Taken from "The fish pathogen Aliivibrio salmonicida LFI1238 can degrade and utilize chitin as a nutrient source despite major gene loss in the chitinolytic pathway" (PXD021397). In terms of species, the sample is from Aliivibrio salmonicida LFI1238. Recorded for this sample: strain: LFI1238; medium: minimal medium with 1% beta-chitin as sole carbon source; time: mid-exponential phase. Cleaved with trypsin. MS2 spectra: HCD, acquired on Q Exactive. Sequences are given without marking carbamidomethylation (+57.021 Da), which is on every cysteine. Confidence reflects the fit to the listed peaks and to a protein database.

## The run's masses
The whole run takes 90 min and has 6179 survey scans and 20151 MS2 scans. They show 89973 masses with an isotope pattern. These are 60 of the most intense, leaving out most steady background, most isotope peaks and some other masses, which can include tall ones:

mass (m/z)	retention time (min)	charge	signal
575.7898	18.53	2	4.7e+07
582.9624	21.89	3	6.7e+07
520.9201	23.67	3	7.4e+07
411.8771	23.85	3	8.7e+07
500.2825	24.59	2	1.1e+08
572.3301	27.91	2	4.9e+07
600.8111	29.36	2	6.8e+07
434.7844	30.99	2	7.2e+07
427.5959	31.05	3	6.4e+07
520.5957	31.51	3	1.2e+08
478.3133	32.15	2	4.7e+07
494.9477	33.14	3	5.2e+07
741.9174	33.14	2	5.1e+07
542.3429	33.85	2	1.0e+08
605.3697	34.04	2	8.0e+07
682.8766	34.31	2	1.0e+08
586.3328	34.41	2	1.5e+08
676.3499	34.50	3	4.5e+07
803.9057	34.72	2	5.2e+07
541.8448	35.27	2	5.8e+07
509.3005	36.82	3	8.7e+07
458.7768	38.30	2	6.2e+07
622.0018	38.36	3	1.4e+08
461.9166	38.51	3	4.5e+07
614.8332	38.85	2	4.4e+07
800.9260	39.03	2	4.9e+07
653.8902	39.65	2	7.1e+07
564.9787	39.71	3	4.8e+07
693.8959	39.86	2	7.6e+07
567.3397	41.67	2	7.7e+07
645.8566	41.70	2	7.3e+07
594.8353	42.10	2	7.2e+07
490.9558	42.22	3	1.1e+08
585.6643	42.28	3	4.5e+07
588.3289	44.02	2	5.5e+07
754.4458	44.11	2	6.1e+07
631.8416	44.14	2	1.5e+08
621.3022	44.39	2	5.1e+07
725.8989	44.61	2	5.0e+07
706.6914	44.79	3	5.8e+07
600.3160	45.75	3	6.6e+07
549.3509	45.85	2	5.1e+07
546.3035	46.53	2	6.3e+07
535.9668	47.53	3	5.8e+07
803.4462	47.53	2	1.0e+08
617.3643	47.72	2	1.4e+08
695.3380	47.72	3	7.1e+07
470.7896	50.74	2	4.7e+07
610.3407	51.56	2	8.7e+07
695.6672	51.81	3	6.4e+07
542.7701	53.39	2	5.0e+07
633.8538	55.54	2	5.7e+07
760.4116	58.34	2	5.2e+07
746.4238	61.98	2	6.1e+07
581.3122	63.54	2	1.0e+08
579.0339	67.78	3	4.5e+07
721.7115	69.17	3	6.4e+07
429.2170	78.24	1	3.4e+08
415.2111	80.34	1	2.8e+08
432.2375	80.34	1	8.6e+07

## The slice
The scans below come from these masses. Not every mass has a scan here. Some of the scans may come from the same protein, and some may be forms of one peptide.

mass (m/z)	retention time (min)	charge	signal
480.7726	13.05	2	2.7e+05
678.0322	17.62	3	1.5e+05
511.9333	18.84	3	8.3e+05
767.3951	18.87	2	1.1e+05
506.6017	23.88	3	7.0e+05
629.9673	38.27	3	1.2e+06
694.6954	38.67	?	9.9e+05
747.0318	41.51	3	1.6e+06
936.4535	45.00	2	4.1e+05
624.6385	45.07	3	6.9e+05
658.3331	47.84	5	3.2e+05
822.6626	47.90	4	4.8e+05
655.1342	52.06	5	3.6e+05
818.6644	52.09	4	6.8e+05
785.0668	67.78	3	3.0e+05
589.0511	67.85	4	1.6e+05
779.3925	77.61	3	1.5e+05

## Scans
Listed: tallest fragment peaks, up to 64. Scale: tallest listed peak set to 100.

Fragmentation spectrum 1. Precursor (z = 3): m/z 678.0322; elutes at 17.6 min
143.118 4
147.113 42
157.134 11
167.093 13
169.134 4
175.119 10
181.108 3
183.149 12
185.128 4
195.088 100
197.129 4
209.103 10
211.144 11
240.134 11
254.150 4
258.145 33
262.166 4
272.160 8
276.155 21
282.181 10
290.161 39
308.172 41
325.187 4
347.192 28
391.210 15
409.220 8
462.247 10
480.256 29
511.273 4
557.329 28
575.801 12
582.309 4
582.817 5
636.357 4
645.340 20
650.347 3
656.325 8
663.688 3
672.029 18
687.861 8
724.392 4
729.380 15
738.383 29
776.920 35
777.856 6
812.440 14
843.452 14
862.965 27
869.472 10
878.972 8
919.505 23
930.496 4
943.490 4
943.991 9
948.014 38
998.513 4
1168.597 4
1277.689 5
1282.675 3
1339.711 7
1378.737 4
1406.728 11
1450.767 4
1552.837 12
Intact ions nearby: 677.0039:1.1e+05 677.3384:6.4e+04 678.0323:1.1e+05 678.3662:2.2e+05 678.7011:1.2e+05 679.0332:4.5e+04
Best match: HGITAPVTTREPGGTPLAEK
Assignment confidence: 99%
Annotated peaks: b2 (195.088), y1 (147.113), b3 (308.172), b3-H2O (290.161), y19^2 (948.014), y15^2 (776.920), y2-H2O (258.145), b15^2 (738.383), b5 (480.256), y3 (347.192), y5 (557.329), y17^2 (862.965), y18^2 (919.505), y2 (276.155), precursor-H2O^3 (672.029), b4-H2O (391.210), b15-H2O^2 (729.380), b17^2 (843.452), y16^2 (812.440), a2 (167.093), int PL-CO (183.149), y15 (1552.837), int PL (211.144), int LA-CO (157.134), b5-H2O (462.247), int PLA (282.181), y9 (869.472), b14^2 (687.861), int GIT (272.160), b4 (409.220), b18^2 (878.972), int GIT-H2O (254.150), y10 (998.513), int PV-CO (169.134), int LA (185.128), b19^2 (943.490), int PV (197.129), b11^2 (582.309), b13-H2O^2 (650.347)

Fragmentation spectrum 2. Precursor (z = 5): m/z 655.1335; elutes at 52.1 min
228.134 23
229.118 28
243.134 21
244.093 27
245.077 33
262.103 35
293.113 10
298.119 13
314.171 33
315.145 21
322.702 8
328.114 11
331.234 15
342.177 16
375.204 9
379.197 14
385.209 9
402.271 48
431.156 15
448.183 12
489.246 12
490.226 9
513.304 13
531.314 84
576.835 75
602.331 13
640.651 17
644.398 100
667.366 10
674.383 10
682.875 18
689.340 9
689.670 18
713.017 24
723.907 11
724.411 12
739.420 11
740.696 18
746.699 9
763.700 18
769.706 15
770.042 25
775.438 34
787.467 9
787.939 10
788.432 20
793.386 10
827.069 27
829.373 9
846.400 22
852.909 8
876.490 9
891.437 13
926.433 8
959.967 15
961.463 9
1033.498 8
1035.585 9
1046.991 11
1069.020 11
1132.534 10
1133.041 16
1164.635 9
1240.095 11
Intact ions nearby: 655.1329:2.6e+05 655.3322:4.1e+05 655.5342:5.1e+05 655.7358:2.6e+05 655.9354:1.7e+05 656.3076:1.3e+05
Best match: SKYELEQYRQELVDHFATSATMLEALAK
Assignment confidence: 90%
Annotated peaks: y6 (644.398), y5 (531.314), y4 (402.271), y7 (775.438), int LEA (314.171), b17^3 (713.017), b16^3 M+1 (689.670), b15^2 (959.967), y3 (331.234), b3 (379.197), y5-H2O (513.304), b14^2 (891.437), b21-H2O^2 (1240.095), b17^2 (1069.020), int EALA (385.209), b16^3 (689.340), b4-H2O (490.226), b18^3 (746.699), y8 (876.490), b16^2 (1033.498), y6^2 (322.702)

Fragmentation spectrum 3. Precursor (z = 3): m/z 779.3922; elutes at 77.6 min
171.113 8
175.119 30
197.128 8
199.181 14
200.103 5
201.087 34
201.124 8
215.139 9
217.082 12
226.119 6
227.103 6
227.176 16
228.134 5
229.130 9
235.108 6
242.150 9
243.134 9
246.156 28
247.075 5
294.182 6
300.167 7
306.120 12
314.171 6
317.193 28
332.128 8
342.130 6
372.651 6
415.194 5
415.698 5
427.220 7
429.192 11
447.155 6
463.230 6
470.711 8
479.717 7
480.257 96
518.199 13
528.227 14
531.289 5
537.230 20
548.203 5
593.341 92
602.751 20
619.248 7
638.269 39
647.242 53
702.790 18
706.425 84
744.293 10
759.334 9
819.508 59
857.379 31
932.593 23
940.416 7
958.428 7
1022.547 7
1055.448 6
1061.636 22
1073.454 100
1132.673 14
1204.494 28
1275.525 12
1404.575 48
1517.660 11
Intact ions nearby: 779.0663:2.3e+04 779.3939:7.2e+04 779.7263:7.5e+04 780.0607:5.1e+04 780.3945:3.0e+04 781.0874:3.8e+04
Best match: [-17.0265]-QGHPDEPLTDMAELLLLYAAR
Assignment confidence: 99%
Annotated peaks: b10 (1073.454), y4 (480.257), y5 (593.341), y6 (706.425), y7 (819.508), b6 (647.242), b13 (1404.575), b12^2 (638.269), int AE (201.087), b8 (857.379), y1 (175.119), y3 (317.193), y2 (246.156), b11 (1204.494), y8 (932.593), y9 (1061.636), b11^2 (602.751), b10^2 (537.230), b13^2 (702.790), int LL (227.176), y10 (1132.673), int LL-CO (199.181), b10-H2O^2 (528.227), b5 (518.199), b12 (1275.525), int TD (217.082), b3 (306.120), b8^2 (429.192), b14 (1517.660), b7 (744.293), int LT (215.139), int EL (243.134), y2-NH3 (229.130), b14^2 (759.334), b9-H2O^2 (470.711), int MAE (332.128), int LT-H2O (197.128), y3-NH3 (300.167), b9^2 (479.717), int PLTD (427.220), b9-H2O (940.416), b9 (958.428), a6 (619.248), y4-NH3 (463.230), int EP (227.103), int AEL (314.171), int PDE (342.130), b7^2 (372.651), int YA (235.108), int DMAE (447.155), b10-H2O (1055.448), int DM (247.075)

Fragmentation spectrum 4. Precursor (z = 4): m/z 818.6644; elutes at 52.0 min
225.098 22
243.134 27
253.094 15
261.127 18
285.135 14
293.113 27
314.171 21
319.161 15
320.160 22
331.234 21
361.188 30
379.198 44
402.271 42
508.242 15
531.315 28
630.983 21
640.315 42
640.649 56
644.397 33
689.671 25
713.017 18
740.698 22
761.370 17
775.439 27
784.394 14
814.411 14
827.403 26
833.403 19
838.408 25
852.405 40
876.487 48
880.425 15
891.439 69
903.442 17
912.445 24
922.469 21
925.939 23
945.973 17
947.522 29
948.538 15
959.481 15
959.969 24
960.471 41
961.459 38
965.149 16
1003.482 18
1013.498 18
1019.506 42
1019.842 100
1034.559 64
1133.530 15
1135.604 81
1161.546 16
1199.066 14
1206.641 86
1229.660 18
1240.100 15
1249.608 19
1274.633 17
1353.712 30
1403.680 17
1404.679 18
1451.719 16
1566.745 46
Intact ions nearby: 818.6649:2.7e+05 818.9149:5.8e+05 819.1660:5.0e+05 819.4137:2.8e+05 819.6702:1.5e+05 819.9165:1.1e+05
The same neutral mass as scan 2, at another charge and at about the same time. Recurring here: scan 2's b15^2, b17^3, y3, y4, y5, y6, y7 and y8.
Best match: SKYELEQYRQELVDHFATSATMLEALAK
Assignment confidence: 99%
Annotated peaks: y26^3 M+1 (1019.842), y12 (1206.641), y11 (1135.604), b14^2 (891.439), y10 (1034.559), b15^3 M+1 (640.649), y8 (876.487), b3 (379.198), y4 (402.271), b15^3 (640.315), y26^3 (1019.506), b15^2 M+1 (960.471), y6 (644.397), b3-H2O (361.188), y13 (1353.712), y9 (947.522), y5 (531.315), y7 (775.439), int EL (243.134), int YE (293.113), b15^2 (959.969), int DH-CO (225.098), int FAT (320.160), y3 (331.234), int LEA (314.171), b17^3 (713.017), y25^3 (965.149), int DH (253.094), b21-H2O^2 (1240.100), b4 (508.242), int HF (285.135), b12^2 (784.394), precursor-NH3^4 (814.411)

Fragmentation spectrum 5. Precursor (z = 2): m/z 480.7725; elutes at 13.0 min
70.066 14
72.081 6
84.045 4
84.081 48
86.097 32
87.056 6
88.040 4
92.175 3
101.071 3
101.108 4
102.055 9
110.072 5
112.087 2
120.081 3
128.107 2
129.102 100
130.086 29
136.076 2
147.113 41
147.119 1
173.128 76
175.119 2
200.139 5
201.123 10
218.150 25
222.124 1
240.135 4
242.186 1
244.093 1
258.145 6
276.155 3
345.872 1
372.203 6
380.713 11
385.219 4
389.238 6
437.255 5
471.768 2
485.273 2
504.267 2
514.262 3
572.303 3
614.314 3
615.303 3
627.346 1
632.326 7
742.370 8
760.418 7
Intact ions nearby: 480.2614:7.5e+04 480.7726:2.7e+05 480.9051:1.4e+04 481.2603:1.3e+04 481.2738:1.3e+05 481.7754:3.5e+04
Best match: SLKQDLEK
Assignment confidence: 99%
Annotated peaks: y1-H2O (129.102), a2 (173.128), immonium K-NH3 (84.081), y1 (147.113), immonium L/I (86.097), y1-NH3 (130.086), y6^2 (380.713), b2 (201.123), immonium E (102.055), y6 (760.418), y5 (632.326), y3 (389.238), y2-H2O (258.145), y6-NH3^2 (372.203), y7^2 (437.255), immonium D (88.040), immonium E-H2O (84.045), immonium K (101.108), y2 (276.155), b5 (572.303), y5-H2O (614.314), y5-NH3 (615.303), immonium Q (101.071), int LKQD (485.273), y4 (504.267), precursor-H2O^2 (471.768), int LK (242.186), int QD (244.093)

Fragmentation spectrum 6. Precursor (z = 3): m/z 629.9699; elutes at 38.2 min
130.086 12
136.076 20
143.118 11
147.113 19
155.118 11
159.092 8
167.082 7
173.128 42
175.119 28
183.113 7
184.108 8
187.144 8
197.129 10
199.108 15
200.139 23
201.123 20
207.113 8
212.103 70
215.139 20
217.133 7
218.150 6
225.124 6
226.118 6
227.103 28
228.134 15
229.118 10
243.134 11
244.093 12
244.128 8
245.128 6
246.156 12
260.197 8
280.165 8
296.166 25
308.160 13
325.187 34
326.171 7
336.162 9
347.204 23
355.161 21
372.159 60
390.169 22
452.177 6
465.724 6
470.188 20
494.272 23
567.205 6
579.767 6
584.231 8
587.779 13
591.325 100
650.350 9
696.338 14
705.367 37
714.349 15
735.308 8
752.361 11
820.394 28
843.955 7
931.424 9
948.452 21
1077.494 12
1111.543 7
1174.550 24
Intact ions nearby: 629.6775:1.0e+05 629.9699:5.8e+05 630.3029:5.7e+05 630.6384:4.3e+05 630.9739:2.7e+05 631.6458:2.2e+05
Best match: ELM[+15.9949]PNLPEQDNPFTAR
Assignment confidence: 99%
Annotated peaks: y5 (591.325), int PN (212.103), b3-H2O (372.159), y6 (705.367), int PNL (325.187), y1 (175.119), y7 (820.394), int PE (227.103), y5^2 (296.166), y10 (1174.550), int NL-CO (200.139), y4 (494.272), y3 (347.204), b3 (390.169), y8 (948.452), int PEQ (355.161), a2 (215.139), int PEQD (470.188), int PE-CO (199.108), b6 (714.349), int NL (228.134), b6-H2O (696.338), y10^2 (587.779), int QD (244.093), y2 (246.156), y9 (1077.494), b2 (243.134), b6-CH4SO (650.350), y8-NH3 (931.424), int PEQDN (584.231), int PN-CO (184.108), b3-CH4SO (326.171), int PF-CO (217.133), b2-H2O (225.124), y8-H2O^2 (465.724), int PF (245.128)

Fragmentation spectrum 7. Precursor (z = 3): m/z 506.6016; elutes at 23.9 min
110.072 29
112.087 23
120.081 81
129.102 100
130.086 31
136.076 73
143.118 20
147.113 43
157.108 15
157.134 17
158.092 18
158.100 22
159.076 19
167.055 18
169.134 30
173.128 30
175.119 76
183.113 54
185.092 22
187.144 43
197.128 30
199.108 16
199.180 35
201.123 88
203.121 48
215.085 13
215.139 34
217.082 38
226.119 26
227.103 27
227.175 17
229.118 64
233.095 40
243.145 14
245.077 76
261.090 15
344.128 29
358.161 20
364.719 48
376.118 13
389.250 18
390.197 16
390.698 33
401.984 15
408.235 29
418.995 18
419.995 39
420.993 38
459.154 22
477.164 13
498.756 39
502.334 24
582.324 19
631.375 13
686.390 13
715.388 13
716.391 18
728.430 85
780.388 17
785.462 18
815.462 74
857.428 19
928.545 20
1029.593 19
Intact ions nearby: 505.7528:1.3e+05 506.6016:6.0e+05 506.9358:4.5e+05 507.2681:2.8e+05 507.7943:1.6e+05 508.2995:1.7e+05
Best match: LDEMTLSPELNKK
Assignment confidence: 99%
Annotated peaks: y1-H2O (129.102), a2 (201.123), y6 (728.430), y7 (815.462), b2 (229.118), y6^2 (364.719), y1 (147.113), y1-NH3 (130.086), y7^2 (408.235), y4 (502.334), y8 (928.545), b3 (358.161), int PELNK (582.324), y9 (1029.593), y3 (389.250), int DEM (376.118), int DEMT (477.164), y5 (631.375)

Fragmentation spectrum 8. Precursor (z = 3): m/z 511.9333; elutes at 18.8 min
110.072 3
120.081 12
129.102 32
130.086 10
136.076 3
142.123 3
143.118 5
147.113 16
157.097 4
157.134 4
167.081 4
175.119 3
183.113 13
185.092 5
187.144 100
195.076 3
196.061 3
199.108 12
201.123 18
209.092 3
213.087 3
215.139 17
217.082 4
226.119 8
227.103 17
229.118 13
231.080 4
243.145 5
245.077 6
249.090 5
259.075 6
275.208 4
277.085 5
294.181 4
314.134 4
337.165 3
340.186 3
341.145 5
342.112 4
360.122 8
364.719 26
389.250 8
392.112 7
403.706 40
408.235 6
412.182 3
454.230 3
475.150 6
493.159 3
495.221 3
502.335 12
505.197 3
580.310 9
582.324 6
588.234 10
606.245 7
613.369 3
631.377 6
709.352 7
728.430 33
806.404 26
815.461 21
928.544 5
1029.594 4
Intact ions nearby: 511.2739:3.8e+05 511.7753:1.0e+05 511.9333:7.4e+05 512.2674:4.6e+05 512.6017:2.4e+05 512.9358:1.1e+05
Relative to scan 7, this peptide measures about 16.00 Da heavier. Shared peaks include that scan's y4, y5, y6, y6^2, y7, y7^2, y8 and y9.
Best match: LDEM[+15.9949]TLSPELNKK
Assignment confidence: 99%
Annotated peaks: y6 (728.430), y1-H2O (129.102), y6^2 (364.719), y7 (815.461), a2 (201.123), y1 (147.113), b2 (229.118), y4 (502.335), y1-NH3 (130.086), b5-H2O (588.234), y10-NH3^2 (580.310), y3 (389.250), b5 (606.245), int DEM[+15.9949] (392.112), int PELNK (582.324), y5 (631.377), y7^2 (408.235), y8 (928.544), y2 (275.208), y9 (1029.594), int SPE (314.134), int PELN (454.230), int PEL (340.186), b4 (505.197), int DEM[+15.9949]T (493.159), y5-H2O (613.369)

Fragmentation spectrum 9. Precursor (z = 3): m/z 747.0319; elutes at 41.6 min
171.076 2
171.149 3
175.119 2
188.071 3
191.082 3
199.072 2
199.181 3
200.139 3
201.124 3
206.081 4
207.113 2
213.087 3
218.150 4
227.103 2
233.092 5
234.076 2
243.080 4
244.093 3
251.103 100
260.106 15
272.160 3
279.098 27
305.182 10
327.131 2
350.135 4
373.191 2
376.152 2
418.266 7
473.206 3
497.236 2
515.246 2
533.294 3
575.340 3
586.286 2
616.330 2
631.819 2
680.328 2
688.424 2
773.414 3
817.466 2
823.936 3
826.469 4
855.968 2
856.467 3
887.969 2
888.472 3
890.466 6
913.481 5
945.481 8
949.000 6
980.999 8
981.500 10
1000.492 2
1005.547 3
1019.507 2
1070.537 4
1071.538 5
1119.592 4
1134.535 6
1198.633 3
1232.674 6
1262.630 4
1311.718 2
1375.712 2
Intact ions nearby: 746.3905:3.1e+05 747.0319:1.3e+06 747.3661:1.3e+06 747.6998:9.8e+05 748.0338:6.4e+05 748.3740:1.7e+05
Best match: DYAN[+0.9840]GATGLLKDEPLM[+15.9949]DISAK
Assignment confidence: 90%
Annotated peaks: a2 (251.103), b2 (279.098), y19^2 M+1 (981.500), y3 (305.182), y18^2 (945.481), y19^2 (980.999), y4 (418.266), y19-CH4SO^2 (949.000), y8 (890.466), y10 (1134.535), y18-CH4SO^2 (913.481), y10-CH4SO M+1 (1071.538), y8-CH4SO (826.469), y11 (1262.630), y2 (218.150), y10-CH4SO (1070.537), b3 (350.135), int AN[+0.9840]G (244.093), y2-H2O (200.139), y17^2 M+1 (888.472), int PLM[+15.9949]D (473.206), y11-CH4SO (1198.633), y17-CH4SO^2 M+1 (856.467), y15^2 (823.936), y5 (533.294), y2-NH3 (201.124), y14^2 (773.414), int TGL (272.160), y17^2 (887.969), y12 (1375.712), y6-CH4SO (616.330), y17-CH4SO^2 (855.968), y12-CH4SO (1311.718), int EP (227.103), y11^2 (631.819), y9 (1019.507), y6 (680.328), int LM[+15.9949]D (376.152)

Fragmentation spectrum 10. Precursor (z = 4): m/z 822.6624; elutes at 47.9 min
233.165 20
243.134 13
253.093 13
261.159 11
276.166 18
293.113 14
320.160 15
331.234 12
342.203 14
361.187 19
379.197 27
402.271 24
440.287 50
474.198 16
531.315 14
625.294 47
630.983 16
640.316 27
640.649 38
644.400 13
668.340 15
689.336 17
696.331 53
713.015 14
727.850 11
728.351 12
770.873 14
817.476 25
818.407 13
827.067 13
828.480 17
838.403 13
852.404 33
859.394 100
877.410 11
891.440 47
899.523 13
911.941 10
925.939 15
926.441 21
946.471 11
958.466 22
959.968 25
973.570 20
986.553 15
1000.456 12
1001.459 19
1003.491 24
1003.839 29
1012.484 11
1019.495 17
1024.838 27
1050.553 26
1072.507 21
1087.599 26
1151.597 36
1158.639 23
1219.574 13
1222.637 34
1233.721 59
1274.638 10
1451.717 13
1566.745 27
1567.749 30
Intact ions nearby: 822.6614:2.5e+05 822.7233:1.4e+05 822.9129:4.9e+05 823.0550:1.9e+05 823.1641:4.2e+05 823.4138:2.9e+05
Against scan 2, this peptide measures about 15.99 Da heavier. Recurring here: scan 2's b14^2, b15^2, b16^3, b17^3, y3, y4, y5 and y6.
Best match: SKYELEQYRQELVDHFATSATM[+15.9949]LEALAK
Assignment confidence: 90%
Annotated peaks: b14^2 (891.440), b15^3 M+1 (640.649), y11 (1151.597), y12 (1222.637), y26^3 (1024.838), b3 (379.197), b15^3 (640.316), y10 (1050.553), y11-CH4SO (1087.599), b15^2 (959.968), y4 (402.271), y12-CH4SO (1158.639), b3-H2O (361.187), b16^3 (689.336), y8-CH4SO (828.480), int FAT (320.160), y10-CH4SO (986.553), int ELV (342.203), y5 (531.315), b17^3 (713.015), precursor-NH3^4 (818.407), y9-CH4SO (899.523), y6 (644.400), y3 (331.234), b11^2 M+1 (728.351), b11^2 (727.850)

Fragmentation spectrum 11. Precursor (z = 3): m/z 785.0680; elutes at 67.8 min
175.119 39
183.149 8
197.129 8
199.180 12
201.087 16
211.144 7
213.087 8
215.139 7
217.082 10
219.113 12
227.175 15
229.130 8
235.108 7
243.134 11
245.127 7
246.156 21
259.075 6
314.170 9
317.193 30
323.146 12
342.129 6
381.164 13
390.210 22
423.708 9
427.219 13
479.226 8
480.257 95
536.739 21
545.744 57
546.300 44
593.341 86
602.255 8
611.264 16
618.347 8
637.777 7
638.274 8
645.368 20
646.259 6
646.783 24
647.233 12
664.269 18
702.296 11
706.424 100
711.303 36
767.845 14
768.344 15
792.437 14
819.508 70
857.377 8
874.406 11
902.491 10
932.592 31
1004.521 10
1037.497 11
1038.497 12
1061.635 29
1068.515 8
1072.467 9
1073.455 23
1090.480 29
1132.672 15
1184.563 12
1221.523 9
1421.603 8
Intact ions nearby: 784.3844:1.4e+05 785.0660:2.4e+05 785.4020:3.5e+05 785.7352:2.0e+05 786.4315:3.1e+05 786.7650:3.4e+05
Against scan 3, the neutral mass is about 17.03 Da heavier. The peaks in common include scan 3's y3, y4, y5, y6, y7, y8, y9 and y10. Moved by the same mass, divided by the ion's charge: that scan's b3 to 323.146, b6 to 664.269, b7^2 to 381.164, b8 to 874.406, b10 to 1090.480.
Best match: QGHPDEPLTDMAELLLLYAAR
Assignment confidence: 99%
Annotated peaks: y6 (706.424), y4 (480.257), y5 (593.341), y7 (819.508), b10^2 (545.744), y1 (175.119), b13^2 (711.303), y8 (932.592), y3 (317.193), y9 (1061.635), b10 (1090.480), b12^2 (646.783), b10-NH3 (1073.455), b10-H2O^2 (536.739), y2 (246.156), b6 (664.269), int AE (201.087), b11^2 (611.264), b14^2 M+1 (768.344), y10 (1132.672), int LL (227.175), b14^2 (767.845), int PLTD (427.219), b7^2 (381.164), int LL-CO (199.180), b3 (323.146), b13-H2O^2 (702.296), b8 (874.406), int EL (243.134), int TD (217.082), b11 (1221.523), b10-H2O (1072.467), int AEL (314.170), b12-NH3^2 (638.274), b9-H2O^2 (479.226), int PL-CO (183.149), b11-H2O^2 (602.255), int PD (213.087), y2-NH3 (229.130), b8-NH3 (857.377), b13 (1421.603), int LT-H2O (197.129), b12-H2O^2 (637.777), int LT (215.139), int YA (235.108), int PL (211.144), b6-H2O (646.259), int PDE (342.129)

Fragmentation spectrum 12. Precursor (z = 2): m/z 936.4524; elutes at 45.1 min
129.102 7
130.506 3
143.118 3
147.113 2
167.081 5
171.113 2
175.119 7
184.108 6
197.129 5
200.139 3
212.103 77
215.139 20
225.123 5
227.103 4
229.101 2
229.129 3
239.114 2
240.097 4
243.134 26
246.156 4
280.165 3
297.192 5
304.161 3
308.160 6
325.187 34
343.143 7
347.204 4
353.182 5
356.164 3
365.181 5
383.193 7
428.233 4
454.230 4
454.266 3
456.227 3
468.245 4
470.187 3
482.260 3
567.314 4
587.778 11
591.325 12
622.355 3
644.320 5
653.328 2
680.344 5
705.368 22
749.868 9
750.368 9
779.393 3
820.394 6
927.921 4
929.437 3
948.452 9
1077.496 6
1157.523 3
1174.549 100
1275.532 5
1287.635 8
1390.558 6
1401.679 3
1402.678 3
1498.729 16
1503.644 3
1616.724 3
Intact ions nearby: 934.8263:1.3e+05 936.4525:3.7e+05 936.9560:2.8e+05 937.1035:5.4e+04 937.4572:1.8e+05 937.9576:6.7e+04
Against scan 6, the neutral mass is about 16.00 Da lighter. Shared peaks include that scan's y3, y5, y6, y7, y8, y9, y10 and y10^2.
Best match: ELMPNLPEQDNPFTAR
Assignment confidence: 99%
Annotated peaks: y10 (1174.549), int PN (212.103), int PNL (325.187), b2 (243.134), y6 (705.368), a2 (215.139), y13 (1498.729), y5 (591.325), y10^2 (587.778), y13^2 M+1 (750.368), y13^2 (749.868), y8 (948.452), y11 (1287.635), y1 (175.119), int MPN (343.143), int PN-CO (184.108), y9 (1077.496), y7 (820.394), y11^2 (644.320), b2-H2O (225.123), b6-H2O (680.344), y2 (246.156), int NLPE (454.230), int PE (227.103), y3 (347.204), int LPEQ (468.245), y2-NH3 (229.129), y10-NH3 (1157.523), y12 M+1 (1402.678), int LMPN (456.227), y12 (1401.679), int PEQD (470.187), b3-H2O (356.164), int MP (229.101)

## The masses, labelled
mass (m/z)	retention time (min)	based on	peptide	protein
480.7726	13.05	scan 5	SLKQDLEK	Z-ring associated protein G (B6ELY7)
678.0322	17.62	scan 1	HGITAPVTTREPGGTPLAEK	tmk
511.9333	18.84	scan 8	LDEM[+15.9949]TLSPELNKK	Z-ring associated protein G (B6ELY7)
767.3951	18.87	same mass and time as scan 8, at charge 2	LDEM[+15.9949]TLSPELNKK	Z-ring associated protein G (B6ELY7)
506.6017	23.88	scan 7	LDEMTLSPELNKK	Z-ring associated protein G (B6ELY7)
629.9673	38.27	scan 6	ELM[+15.9949]PNLPEQDNPFTAR	Z-ring associated protein G (B6ELY7)
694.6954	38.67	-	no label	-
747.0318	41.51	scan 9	DYAN[+0.9840]GATGLLKDEPLM[+15.9949]DISAK	Z-ring associated protein G (B6ELY7)
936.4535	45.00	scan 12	ELMPNLPEQDNPFTAR	Z-ring associated protein G (B6ELY7)
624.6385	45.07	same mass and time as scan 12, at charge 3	ELMPNLPEQDNPFTAR	Z-ring associated protein G (B6ELY7)
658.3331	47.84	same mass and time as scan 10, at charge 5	SKYELEQYRQELVDHFATSATM[+15.9949]LEALAK	Z-ring associated protein G (B6ELY7)
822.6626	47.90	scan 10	SKYELEQYRQELVDHFATSATM[+15.9949]LEALAK	Z-ring associated protein G (B6ELY7)
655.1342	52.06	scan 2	SKYELEQYRQELVDHFATSATMLEALAK	Z-ring associated protein G (B6ELY7)
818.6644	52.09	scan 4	SKYELEQYRQELVDHFATSATMLEALAK	Z-ring associated protein G (B6ELY7)
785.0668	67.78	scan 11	QGHPDEPLTDMAELLLLYAAR	tmk
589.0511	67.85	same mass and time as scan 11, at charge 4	QGHPDEPLTDMAELLLLYAAR	tmk
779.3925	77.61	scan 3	[-17.0265]-QGHPDEPLTDMAELLLLYAAR	tmk

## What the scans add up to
- Scans 1, 3 and 11: 2 peptides of Thymidylate kinase (tmk, B6EJ04). These scans cover residues 29-48 and 55-75 of its 210 residues.
- Scans 2, 4, 5, 6, 7, 8, 9, 10 and 12: 5 peptides of Z-ring associated protein G (VSAL_I2666, B6ELY7). These scans cover residues 33-68, 83-111 and 125-145 of its 151 residues.